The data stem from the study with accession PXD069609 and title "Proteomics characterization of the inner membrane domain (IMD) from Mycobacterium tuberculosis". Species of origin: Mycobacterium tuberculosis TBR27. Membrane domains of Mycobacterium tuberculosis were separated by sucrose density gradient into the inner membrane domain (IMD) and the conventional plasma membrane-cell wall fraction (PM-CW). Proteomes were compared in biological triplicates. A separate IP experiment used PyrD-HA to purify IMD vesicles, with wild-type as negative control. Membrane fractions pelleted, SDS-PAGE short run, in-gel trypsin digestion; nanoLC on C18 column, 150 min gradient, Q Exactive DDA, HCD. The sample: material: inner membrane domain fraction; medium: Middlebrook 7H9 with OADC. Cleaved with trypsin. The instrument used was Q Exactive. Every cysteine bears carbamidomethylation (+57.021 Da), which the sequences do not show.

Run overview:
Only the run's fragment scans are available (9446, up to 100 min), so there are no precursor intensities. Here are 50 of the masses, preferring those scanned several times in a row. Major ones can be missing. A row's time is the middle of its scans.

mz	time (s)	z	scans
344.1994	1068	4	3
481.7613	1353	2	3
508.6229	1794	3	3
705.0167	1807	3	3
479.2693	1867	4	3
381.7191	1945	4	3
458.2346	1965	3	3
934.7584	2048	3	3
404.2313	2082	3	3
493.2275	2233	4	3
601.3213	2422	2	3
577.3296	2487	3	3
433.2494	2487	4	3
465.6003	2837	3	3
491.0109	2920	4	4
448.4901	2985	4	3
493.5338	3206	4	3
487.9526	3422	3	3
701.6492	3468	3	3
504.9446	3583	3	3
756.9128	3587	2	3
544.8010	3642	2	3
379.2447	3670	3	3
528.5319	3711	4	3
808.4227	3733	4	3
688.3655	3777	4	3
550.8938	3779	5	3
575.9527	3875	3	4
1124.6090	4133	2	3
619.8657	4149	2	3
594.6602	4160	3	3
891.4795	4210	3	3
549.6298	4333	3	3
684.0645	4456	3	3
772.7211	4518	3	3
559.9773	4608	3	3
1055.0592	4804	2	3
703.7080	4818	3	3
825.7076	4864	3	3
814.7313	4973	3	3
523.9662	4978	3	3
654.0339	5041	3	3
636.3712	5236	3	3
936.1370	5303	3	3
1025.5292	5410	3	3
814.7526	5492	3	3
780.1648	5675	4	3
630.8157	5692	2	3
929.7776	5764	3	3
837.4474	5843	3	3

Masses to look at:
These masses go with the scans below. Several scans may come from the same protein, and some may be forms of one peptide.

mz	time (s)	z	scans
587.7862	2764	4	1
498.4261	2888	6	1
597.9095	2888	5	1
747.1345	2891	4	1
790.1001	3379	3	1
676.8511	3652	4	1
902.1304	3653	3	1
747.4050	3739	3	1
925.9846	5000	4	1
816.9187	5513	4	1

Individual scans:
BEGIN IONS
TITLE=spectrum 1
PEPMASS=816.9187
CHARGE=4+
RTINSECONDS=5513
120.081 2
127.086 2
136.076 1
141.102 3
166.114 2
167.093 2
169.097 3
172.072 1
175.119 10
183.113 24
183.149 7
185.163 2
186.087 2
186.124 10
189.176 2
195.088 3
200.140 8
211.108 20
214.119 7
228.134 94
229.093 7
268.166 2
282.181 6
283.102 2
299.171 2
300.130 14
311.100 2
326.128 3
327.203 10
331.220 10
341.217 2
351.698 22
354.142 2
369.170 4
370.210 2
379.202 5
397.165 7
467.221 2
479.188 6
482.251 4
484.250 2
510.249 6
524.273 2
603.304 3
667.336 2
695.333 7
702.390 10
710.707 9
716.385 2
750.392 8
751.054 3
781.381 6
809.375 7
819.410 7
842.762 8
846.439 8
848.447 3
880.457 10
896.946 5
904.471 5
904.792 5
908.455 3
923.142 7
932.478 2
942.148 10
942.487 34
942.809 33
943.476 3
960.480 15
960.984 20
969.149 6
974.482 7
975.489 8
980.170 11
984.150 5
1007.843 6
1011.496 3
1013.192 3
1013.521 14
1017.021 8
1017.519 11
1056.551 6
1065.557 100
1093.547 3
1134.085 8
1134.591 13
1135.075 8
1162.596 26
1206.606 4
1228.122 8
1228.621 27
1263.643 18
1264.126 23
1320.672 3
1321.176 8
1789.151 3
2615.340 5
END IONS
Sequences that fit:
1) LNVNGGAIAMGHPLGATGAMILGTMVDELERR [high, 99%]
Explained peaks:
166.114,y2++
167.093,int. GH-CO
172.072,int. NG
175.119,y1
186.087,int. GGA
186.124,int. NV-CO
195.088,int. GH
200.140,a2
211.108,b2-NH3
214.119,int. NV
228.134,b2
229.093,int. NGG
268.166,int. PLG
299.171,int. GGAI
300.130,int. NGGA
326.128,int. MGH
327.203,b3
331.220,y2
351.698,y5++
397.165,int. AMGH
524.273,y8++
603.304,y10++
702.390,y5
710.707,y20+++
716.385,y12++
842.762,y24+++
880.457,y25+++
908.455,b20-H2O++
923.142,y27+++
942.148,y28+++
960.480,y18++
960.984,y18++ isotope
980.170,y29+++
1013.192,y30+++
1017.021,y19++
1017.519,y19++ isotope
1056.551,y20-H2O++
1065.557,y20++
1134.085,y21++
1134.591,y21++ isotope
1135.075,y21++ 2nd isotope
1162.596,y22++
1228.122,y23++
1263.643,y24++
1264.126,y24++ isotope

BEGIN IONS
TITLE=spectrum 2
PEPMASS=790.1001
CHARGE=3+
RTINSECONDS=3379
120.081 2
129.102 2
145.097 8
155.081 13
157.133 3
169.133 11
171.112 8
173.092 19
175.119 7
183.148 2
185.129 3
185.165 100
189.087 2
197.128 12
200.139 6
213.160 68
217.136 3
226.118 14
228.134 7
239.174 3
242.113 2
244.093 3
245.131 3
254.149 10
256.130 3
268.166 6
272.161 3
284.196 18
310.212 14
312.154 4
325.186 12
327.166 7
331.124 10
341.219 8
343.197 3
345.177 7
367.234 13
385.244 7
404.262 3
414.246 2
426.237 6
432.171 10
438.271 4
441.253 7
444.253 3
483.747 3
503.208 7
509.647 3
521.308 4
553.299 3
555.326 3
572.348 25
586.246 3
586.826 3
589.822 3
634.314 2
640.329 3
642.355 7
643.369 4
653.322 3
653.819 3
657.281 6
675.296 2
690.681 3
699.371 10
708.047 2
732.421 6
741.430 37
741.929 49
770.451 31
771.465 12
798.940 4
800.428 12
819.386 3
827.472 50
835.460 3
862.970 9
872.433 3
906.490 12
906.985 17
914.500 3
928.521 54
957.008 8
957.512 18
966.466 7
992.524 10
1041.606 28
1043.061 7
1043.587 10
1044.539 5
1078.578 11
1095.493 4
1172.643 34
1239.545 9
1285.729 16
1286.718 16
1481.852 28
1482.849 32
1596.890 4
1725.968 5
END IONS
Sequences that fit:
1) IVATATSGADPVIMLTGPTPATRK [high, 99%]
Explained peaks:
129.102,y1-H2O
145.097,int. AT-CO
155.081,int. GP
169.133,int. PV-CO
171.112,int. VA
173.092,int. AT
185.165,a2
189.087,int. TS
197.128,int. PV
213.160,b2
217.136,int. IM-CO
244.093,int. GAD
245.131,int. IM
254.149,int. VAT-H2O
256.130,int. TGP
272.161,int. VAT
284.196,b3
310.212,int. PVI
312.154,int. DPV
331.124,int. SGAD
343.197,int. VATA
345.177,int. ATAT
367.234,b4-H2O
385.244,b4
404.262,y3
414.246,y8++
438.271,b5-H2O
441.253,int. PVIM
521.308,y10++
555.326,y5-NH3
572.348,y5
586.826,y11++
643.369,y12++
732.421,y14-H2O++
741.430,y14++
741.929,y14++ isotope
770.451,y7
771.465,y7 isotope
798.940,y15++
827.472,y8
862.970,y17++
906.490,y18++
906.985,y18++ isotope
928.521,y9
957.008,y19++
957.512,y19++ isotope
992.524,y20++
1041.606,y10
1043.061,y21++
1078.578,y22++
1172.643,y11
1285.729,y12
1286.718,y12 isotope
1481.852,y14
1482.849,y14 isotope
1596.890,y15

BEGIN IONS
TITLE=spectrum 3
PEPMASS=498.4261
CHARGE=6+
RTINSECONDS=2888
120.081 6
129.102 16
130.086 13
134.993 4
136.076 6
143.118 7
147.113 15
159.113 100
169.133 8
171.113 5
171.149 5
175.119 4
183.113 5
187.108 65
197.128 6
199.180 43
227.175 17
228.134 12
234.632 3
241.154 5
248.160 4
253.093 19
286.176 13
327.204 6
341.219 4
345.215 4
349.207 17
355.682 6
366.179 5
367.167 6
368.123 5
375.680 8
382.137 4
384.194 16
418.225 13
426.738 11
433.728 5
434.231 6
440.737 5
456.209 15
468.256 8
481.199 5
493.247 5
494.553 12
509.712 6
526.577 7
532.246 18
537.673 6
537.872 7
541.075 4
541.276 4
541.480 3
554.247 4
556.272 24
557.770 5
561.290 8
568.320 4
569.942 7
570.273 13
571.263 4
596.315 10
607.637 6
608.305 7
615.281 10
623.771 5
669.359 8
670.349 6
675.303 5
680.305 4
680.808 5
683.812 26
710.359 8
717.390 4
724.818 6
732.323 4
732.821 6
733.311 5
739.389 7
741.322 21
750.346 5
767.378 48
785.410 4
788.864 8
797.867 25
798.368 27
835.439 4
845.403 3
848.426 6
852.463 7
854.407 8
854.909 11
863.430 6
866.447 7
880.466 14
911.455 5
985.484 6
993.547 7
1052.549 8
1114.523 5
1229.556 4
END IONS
Sequences that fit:
1) SVVPVRDQNGLLILDHDEHMRPDTTK [high, 99%]
Explained peaks:
129.102,y1-H2O
130.086,y1-NH3
143.118,int. GL-CO
147.113,y1
159.113,a2
169.133,int. VP-CO
171.113,int. GL
187.108,b2
197.128,int. VP
199.180,int. LL-CO
227.175,int. LL
248.160,y2
253.093,int. DH
286.176,b3
349.207,y3
366.179,int. LDH
368.123,int. DHD
382.137,int. HDE
456.209,y11+++
468.256,int. PVRD
481.199,int. LDHD
493.247,y8++
494.553,y12+++
532.246,y13+++
554.247,int. EHMR
557.770,y9++
561.290,y5
569.942,y14+++
570.273,y14+++ isotope
596.315,int. PVRDQ
607.637,y15+++
615.281,y10++
675.303,y11-NH3++
683.812,y11++
710.359,int. PVRDQN
717.390,y6
732.323,y12-H2O++
732.821,y12-H2O++ isotope
733.311,y12-H2O++ 2nd isotope
741.322,y12++
788.864,y13-H2O++
797.867,y13++
798.368,y13++ isotope
845.403,y14-H2O++
848.426,y7
854.407,y14++
854.909,y14++ isotope
985.484,y8
1052.549,b10
1114.523,y9
1229.556,y10

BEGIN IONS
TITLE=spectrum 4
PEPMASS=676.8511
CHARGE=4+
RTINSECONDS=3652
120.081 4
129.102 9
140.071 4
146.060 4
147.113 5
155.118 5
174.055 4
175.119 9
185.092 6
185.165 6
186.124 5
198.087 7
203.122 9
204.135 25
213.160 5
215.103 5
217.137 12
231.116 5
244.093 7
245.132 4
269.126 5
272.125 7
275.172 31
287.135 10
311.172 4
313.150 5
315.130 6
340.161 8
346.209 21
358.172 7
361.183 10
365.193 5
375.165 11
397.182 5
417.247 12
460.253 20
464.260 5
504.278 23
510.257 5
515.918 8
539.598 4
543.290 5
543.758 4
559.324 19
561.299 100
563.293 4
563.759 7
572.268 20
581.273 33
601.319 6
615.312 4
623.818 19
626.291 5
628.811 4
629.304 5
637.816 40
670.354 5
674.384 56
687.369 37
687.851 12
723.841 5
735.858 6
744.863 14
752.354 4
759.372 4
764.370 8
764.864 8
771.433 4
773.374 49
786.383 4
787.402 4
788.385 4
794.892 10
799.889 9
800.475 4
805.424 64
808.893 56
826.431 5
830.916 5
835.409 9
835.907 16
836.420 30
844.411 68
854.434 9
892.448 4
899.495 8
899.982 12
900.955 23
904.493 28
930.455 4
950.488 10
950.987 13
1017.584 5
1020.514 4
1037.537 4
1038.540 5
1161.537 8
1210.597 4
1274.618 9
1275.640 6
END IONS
Sequences that fit:
1) INHVHTGGNSSGIVDGAALVMIGSAAAGK [high, 99%]
Explained peaks:
129.102,y1-H2O
147.113,y1
185.165,int. IV-CO
186.124,y2-H2O
203.122,int. VM-CO
204.135,y2
213.160,int. IV
215.103,int. VD
217.137,int. MI-CO
231.116,int. VM
244.093,int. DGA
245.132,int. MI
272.125,int. VDG
275.172,y3
287.135,int. GSAA
315.130,int. DGAA
346.209,y4
365.193,b3
417.247,y5
464.260,b4
504.278,y6
515.918,b16+++
539.598,b17+++
543.290,y7-H2O
543.758,b11-H2O++
561.299,y7
572.268,b12-H2O++
581.273,b12++
601.319,b5
628.811,b13-H2O++
629.304,b13-NH3++
637.816,b13++
674.384,y8
735.858,b15-H2O++
744.863,b15++
764.370,b16-H2O++
764.864,b16-NH3++
773.374,b16++
799.889,b17-H2O++
805.424,y9
808.893,b17++
826.431,y27+++
835.409,b18-H2O++
835.907,b18-H2O++ isotope
836.420,b18-H2O++ 2nd isotope
844.411,b18++
892.448,b19-NH3++
900.955,b19++
904.493,y10
930.455,b9
950.488,b20++
950.987,b20++ isotope
1017.584,y11
1161.537,b12
1274.618,b13
1275.640,b13 isotope

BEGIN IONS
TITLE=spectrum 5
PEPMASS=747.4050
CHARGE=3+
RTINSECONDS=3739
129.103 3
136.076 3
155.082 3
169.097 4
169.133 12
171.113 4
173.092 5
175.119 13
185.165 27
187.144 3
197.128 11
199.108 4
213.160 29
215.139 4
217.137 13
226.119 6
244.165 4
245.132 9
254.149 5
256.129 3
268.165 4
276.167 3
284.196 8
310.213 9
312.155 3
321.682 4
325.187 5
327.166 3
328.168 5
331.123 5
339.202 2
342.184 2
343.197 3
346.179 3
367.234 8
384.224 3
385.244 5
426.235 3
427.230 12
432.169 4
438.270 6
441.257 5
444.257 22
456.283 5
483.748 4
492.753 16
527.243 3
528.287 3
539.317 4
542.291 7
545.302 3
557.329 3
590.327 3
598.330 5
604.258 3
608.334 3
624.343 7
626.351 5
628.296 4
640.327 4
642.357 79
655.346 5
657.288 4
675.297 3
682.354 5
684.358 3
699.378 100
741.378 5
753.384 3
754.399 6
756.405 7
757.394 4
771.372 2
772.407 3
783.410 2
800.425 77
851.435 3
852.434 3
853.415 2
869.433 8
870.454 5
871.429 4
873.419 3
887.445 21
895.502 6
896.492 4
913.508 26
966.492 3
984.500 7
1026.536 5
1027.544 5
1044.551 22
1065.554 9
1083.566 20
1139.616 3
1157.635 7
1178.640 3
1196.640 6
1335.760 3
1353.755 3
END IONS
Against scan 2, this peptide measures about 128.09 Da lighter. Recurring here: scan 2's b2, b3 and b4. Shifted by that mass: that scan's y5 to 444.257 (y4 here), y7 to 642.357 (y6 here), y8 to 699.378 (y7 here), y9 to 800.425 (y8 here), y10 to 913.508 (y9 here).
Sequences that fit:
1) IVATATSGADPVIMLTGPTPATR [high, 99%]
Explained peaks:
155.082,int. GP
169.097,int. PA
169.133,int. PV-CO
171.113,int. VA
173.092,int. AT
175.119,y1
185.165,a2
187.144,int. LT-CO
197.128,int. PV
199.108,int. PT
213.160,b2
215.139,int. LT
217.137,int. IM-CO
245.132,int. IM
256.129,int. TGP
276.167,y2
284.196,b3
310.213,int. PVI
312.155,int. DPV
321.682,y6++
328.168,int. MLT-H2O
331.123,int. SGAD
343.197,int. VATA
346.179,int. MLT
367.234,b4-H2O
385.244,b4
427.230,y4-NH3
438.270,b5-H2O
441.257,int. PVIM
444.257,y4
456.283,b5
539.317,b6-H2O
545.302,y5
557.329,b6
624.343,y6-H2O
626.351,b7-H2O
642.357,y6
682.354,y7-NH3
699.378,y7
800.425,y8
869.433,b10-H2O
887.445,b10
895.502,y9-H2O
896.492,y9-H2O isotope
913.508,y9
966.492,b11-H2O
984.500,b11
1026.536,y10-H2O
1027.544,y10-H2O isotope
1044.551,y10
1065.554,b12-H2O
1083.566,b12
1139.616,y11-H2O
1157.635,y11
1178.640,b13-H2O
1353.755,y13

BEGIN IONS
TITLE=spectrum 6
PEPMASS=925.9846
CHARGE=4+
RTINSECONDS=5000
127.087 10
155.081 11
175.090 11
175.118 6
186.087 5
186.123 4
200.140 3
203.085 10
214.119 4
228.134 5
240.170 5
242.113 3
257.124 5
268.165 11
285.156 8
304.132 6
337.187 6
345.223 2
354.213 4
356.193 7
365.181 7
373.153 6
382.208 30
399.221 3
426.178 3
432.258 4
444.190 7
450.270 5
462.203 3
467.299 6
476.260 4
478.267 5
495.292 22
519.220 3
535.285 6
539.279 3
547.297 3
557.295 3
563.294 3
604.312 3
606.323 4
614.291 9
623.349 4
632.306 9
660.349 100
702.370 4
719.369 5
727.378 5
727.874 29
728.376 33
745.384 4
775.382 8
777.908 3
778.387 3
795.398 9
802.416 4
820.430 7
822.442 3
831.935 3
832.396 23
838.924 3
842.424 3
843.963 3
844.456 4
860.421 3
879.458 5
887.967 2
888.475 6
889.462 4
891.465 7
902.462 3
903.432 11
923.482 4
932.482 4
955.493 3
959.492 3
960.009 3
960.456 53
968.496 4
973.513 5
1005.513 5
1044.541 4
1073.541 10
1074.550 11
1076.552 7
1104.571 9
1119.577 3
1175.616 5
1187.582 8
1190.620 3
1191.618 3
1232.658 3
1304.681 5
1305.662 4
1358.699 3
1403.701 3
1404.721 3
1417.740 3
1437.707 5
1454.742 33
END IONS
Sequences that fit:
1) AMTSAGLIDIAPHQISSVAANVVPGLNLGAGDPMSGLR [high, 99%]
Explained peaks:
127.087,int. PG-CO
155.081,int. PG
175.090,a2
175.118,y1
186.087,int. AN
186.123,int. NV-CO
200.140,int. LN-CO
203.085,b2
214.119,int. NV
228.134,int. LN
257.124,int. AAN
268.165,int. PGL
285.156,int. ANV
304.132,b3
345.223,y3
356.193,int. VAAN
373.153,b4-H2O
382.208,int. PGLN
399.221,int. GLID
432.258,y4
444.190,b5-H2O
462.203,b5
476.260,int. PHQI
495.292,int. PGLNL
519.220,b6
563.294,y5
604.312,a7
614.291,b7-H2O
632.306,b7
660.349,y6
719.369,y15-NH3++
727.378,b8-H2O
727.874,y15++
728.376,y15++ isotope
745.384,b8
775.382,y7
795.398,b16-NH3++
832.396,y8
838.924,b17-NH3++
860.421,b9
887.967,b18-H2O++
903.432,y9
923.482,b19-H2O++
932.482,b19++
955.493,b10-H2O
959.492,b20-NH3++
960.009,b20-NH3++ isotope
960.456,y10
973.513,b10
1044.541,b11
1073.541,y11
1074.550,b22++
1187.582,y12
1437.707,y15-NH3
1454.742,y15

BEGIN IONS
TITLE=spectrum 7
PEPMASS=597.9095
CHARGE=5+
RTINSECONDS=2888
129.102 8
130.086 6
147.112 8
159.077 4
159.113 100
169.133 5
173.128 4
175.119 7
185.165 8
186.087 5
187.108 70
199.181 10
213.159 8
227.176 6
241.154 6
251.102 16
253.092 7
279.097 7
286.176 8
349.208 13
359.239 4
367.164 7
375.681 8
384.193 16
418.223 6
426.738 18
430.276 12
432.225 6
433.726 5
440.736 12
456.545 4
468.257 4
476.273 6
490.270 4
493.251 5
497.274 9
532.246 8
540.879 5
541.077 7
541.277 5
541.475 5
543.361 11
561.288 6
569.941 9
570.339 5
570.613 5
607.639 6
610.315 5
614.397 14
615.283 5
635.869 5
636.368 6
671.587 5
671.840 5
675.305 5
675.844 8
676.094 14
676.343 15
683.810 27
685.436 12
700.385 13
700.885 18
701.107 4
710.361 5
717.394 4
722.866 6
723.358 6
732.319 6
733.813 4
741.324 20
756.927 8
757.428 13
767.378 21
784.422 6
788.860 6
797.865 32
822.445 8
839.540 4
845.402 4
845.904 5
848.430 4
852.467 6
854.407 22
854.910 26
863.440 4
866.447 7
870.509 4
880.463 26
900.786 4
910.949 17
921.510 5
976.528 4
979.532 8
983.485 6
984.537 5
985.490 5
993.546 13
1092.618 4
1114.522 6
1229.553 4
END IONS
The same neutral mass as scan 3, at another charge and at about the same time. Recurring here: scan 3's y10++, y11++, y12++, y13++, y13+++, y14++, y14+++ and y15+++.
Sequences that fit:
1) SVVPVRDQNGLLILDHDEHMRPDTTK [high, 99%]
Explained peaks:
129.102,y1-H2O
130.086,y1-NH3
147.112,y1
159.113,a2
187.108,b2
199.181,int. LL-CO
227.176,int. LL
253.092,int. DH
286.176,b3
349.208,y3
468.257,int. PVRD
493.251,y8++
532.246,y13+++
540.879,y23^5
541.077,y23^5 isotope
541.277,y23^5 2nd isotope
541.475,y23^5 3rd isotope
561.288,y5
569.941,y14+++
607.639,y15+++
615.283,y10++
675.305,y11-NH3++
683.810,y11++
710.361,int. PVRDQN
717.394,y6
732.319,y12-H2O++
741.324,y12++
788.860,y13-H2O++
797.865,y13++
845.402,y14-H2O++
845.904,y14-H2O++ isotope
848.430,y7
854.407,y14++
854.910,y14++ isotope
900.786,y23+++
910.949,y15++
985.490,y8
1114.522,y9
1229.553,y10

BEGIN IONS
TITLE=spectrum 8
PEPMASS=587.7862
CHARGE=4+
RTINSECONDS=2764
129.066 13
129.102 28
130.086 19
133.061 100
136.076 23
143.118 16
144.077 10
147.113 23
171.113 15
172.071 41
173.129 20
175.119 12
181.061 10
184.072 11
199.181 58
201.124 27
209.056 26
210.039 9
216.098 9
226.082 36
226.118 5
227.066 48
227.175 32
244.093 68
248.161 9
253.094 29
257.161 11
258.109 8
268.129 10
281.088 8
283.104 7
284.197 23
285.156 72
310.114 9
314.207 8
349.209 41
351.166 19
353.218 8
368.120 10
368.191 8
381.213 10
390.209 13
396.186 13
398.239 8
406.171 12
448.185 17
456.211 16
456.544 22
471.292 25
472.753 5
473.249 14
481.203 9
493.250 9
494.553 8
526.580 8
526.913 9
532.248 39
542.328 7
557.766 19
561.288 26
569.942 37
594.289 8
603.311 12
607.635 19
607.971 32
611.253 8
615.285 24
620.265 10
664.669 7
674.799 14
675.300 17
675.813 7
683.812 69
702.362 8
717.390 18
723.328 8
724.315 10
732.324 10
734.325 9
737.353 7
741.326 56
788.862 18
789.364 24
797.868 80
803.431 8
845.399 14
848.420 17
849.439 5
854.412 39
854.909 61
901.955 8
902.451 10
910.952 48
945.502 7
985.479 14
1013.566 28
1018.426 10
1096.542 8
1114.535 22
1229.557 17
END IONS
Relative to scan 7, this peptide measures about 637.40 Da lighter. The peaks in common include scan 7's y11++, y12++, y13++, y13+++, y14++, y14+++, y15++ and y15+++.
Sequences that fit:
1) DQNGLLILDHDEHMRPDTTK [high, 99%]
Explained peaks:
129.102,y1-H2O
130.086,y1-NH3
143.118,int. GL-CO
144.077,int. NG-CO
147.113,y1
171.113,int. GL
172.071,int. NG
199.181,int. LL-CO
216.098,a2
226.082,b2-H2O
227.066,b2-NH3
227.175,int. LL
244.093,b2
248.161,y2
253.094,int. DH
284.197,int. GLL
285.156,int. NGL
349.209,y3
368.120,int. DHD
398.239,int. NGLL
456.211,y11+++
456.544,y11+++ isotope
481.203,int. LDHD
493.250,y8++
494.553,y12+++
532.248,y13+++
557.766,y9++
561.288,y5
569.942,y14+++
607.635,y15+++
607.971,y15+++ isotope
615.285,y10++
675.300,y11-NH3++
675.813,y11-NH3++ isotope
683.812,y11++
717.390,y6
732.324,y12-H2O++
741.326,y12++
788.862,y13-H2O++
789.364,y13-H2O++ isotope
797.868,y13++
845.399,y14-H2O++
854.412,y14++
854.909,y14++ isotope
901.955,y15-H2O++
902.451,y15-H2O++ isotope
910.952,y15++
1114.535,y9
1229.557,y10

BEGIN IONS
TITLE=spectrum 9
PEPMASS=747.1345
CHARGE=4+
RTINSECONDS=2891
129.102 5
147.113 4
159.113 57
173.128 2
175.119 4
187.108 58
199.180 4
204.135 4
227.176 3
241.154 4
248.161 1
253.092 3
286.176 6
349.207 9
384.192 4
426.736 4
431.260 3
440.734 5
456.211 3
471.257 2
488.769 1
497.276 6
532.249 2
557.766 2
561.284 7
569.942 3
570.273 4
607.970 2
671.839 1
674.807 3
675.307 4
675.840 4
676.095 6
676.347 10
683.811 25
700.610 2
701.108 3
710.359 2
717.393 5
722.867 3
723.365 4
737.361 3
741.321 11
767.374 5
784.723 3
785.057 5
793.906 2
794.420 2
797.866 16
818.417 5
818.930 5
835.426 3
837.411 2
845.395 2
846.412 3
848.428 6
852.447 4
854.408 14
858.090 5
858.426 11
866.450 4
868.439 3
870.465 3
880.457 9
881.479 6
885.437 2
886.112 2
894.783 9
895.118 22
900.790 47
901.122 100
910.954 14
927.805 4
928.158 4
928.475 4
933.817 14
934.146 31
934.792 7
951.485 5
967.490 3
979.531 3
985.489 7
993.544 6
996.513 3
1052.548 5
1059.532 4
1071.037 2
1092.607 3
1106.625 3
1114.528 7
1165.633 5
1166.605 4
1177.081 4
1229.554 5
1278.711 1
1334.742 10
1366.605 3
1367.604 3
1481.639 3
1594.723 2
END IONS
The same neutral mass as scan 7, in a different charge state and at about the same time. Shared peaks include that scan's y11++, y12++, y13++, y13+++, y14++, y14+++, y15++ and y23+++.
Sequences that fit:
1) SVVPVRDQNGLLILDHDEHMRPDTTK [high, 99%]
Explained peaks:
129.102,y1-H2O
147.113,y1
159.113,a2
187.108,b2
199.180,int. LL-CO
227.176,int. LL
248.161,y2
253.092,int. DH
286.176,b3
349.207,y3
456.211,y11+++
532.249,y13+++
557.766,y9++
561.284,y5
569.942,y14+++
570.273,y14+++ isotope
674.807,y11-H2O++
675.307,y11-NH3++
675.840,y23++++
676.095,y23++++ isotope
676.347,y23++++ 2nd isotope
683.811,y11++
700.610,y24++++
710.359,int. PVRDQN
717.393,y6
741.321,y12++
797.866,y13++
845.395,y14-H2O++
848.428,y7
854.408,y14++
868.439,y22+++
870.465,b16-NH3++
881.479,b8
900.790,y23+++
901.122,y23+++ isotope
910.954,y15++
933.817,y24+++
934.146,y24+++ isotope
967.490,y16++
985.489,y8
1052.548,b10
1114.528,y9
1165.633,b11
1229.554,y10
1278.711,b12
1366.605,y11
1367.604,y11 isotope
1481.639,y12
1594.723,y13

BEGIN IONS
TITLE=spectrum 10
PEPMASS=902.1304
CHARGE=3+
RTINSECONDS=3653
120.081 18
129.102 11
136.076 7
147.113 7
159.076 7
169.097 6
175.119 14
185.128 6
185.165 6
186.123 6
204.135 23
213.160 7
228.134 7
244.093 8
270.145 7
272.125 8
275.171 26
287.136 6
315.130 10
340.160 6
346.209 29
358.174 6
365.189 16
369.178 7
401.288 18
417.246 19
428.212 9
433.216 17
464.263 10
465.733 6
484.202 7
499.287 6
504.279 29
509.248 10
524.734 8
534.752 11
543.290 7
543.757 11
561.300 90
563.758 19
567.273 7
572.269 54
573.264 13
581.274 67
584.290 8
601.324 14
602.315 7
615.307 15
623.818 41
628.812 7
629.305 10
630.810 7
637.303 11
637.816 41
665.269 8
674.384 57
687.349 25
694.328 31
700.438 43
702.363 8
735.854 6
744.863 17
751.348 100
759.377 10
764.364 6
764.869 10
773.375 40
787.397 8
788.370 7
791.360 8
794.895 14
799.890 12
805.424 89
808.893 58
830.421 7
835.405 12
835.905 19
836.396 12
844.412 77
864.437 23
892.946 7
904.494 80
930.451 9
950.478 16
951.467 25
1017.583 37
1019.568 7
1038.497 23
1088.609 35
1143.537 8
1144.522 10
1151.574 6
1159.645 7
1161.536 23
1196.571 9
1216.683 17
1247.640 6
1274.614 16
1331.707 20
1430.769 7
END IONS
Same neutral mass as scan 4, at another charge and at about the same time. Recurring here: scan 4's y4, y5, y6, y7, y8, y9, y10 and y11.
Sequences that fit:
1) INHVHTGGNSSGIVDGAALVMIGSAAAGK [high, 99%]
Explained peaks:
129.102,y1-H2O
147.113,y1
159.076,int. TG
185.128,int. AL
185.165,int. IV-CO
186.123,y2-H2O
204.135,y2
213.160,int. IV
228.134,b2
244.093,int. DGA
272.125,int. VDG
275.171,y3
287.136,int. GSAA
315.130,int. DGAA
346.209,y4
365.189,b3
417.246,y5
464.263,b4
465.733,b9++
504.279,y6
509.248,b10++
543.290,y7-H2O
543.757,b11-H2O++
561.300,y7
572.269,b12-H2O++
581.274,b12++
584.290,b5-NH3
601.324,b5
628.812,b13-H2O++
629.305,b13-NH3++
637.816,b13++
674.384,y8
687.349,b14++
702.363,b6
735.854,b15-H2O++
744.863,b15++
764.364,b16-H2O++
764.869,b16-NH3++
773.375,b16++
799.890,b17-H2O++
805.424,y9
808.893,b17++
835.405,b18-H2O++
835.905,b18-NH3++
836.396,b18-NH3++ isotope
844.412,b18++
864.437,y28+++
904.494,y10
930.451,b9
1017.583,y11
1088.609,y12
1143.537,b12-H2O
1144.522,b12-NH3
1159.645,y13
1161.536,b12
1216.683,y14
1274.614,b13
1331.707,y15
1430.769,y16

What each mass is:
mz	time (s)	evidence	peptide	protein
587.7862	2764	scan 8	DQNGLLILDHDEHMRPDTTK	fadA
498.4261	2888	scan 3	SVVPVRDQNGLLILDHDEHMRPDTTK	fadA
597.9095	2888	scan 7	SVVPVRDQNGLLILDHDEHMRPDTTK	fadA
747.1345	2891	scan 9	SVVPVRDQNGLLILDHDEHMRPDTTK	fadA
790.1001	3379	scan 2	IVATATSGADPVIMLTGPTPATRK	fadA
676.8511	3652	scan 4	INHVHTGGNSSGIVDGAALVMIGSAAAGK	fadA
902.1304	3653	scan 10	INHVHTGGNSSGIVDGAALVMIGSAAAGK	fadA
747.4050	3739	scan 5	IVATATSGADPVIMLTGPTPATR	fadA
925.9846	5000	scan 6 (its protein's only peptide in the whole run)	AMTSAGLIDIAPHQISSVAANVVPGLNLGAGDPMSGLR	iniB (rests on one peptide)
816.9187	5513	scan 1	LNVNGGAIAMGHPLGATGAMILGTMVDELERR	fadA

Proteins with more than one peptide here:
- Scans 1, 2, 3, 4, 5, 7, 8, 9 and 10: 6 peptides of Putative acyltransferase Rv0859 (fadA, O53871). These scans cover residues 190-215, 248-276, 286-309 and 348-379 of its 403 residues.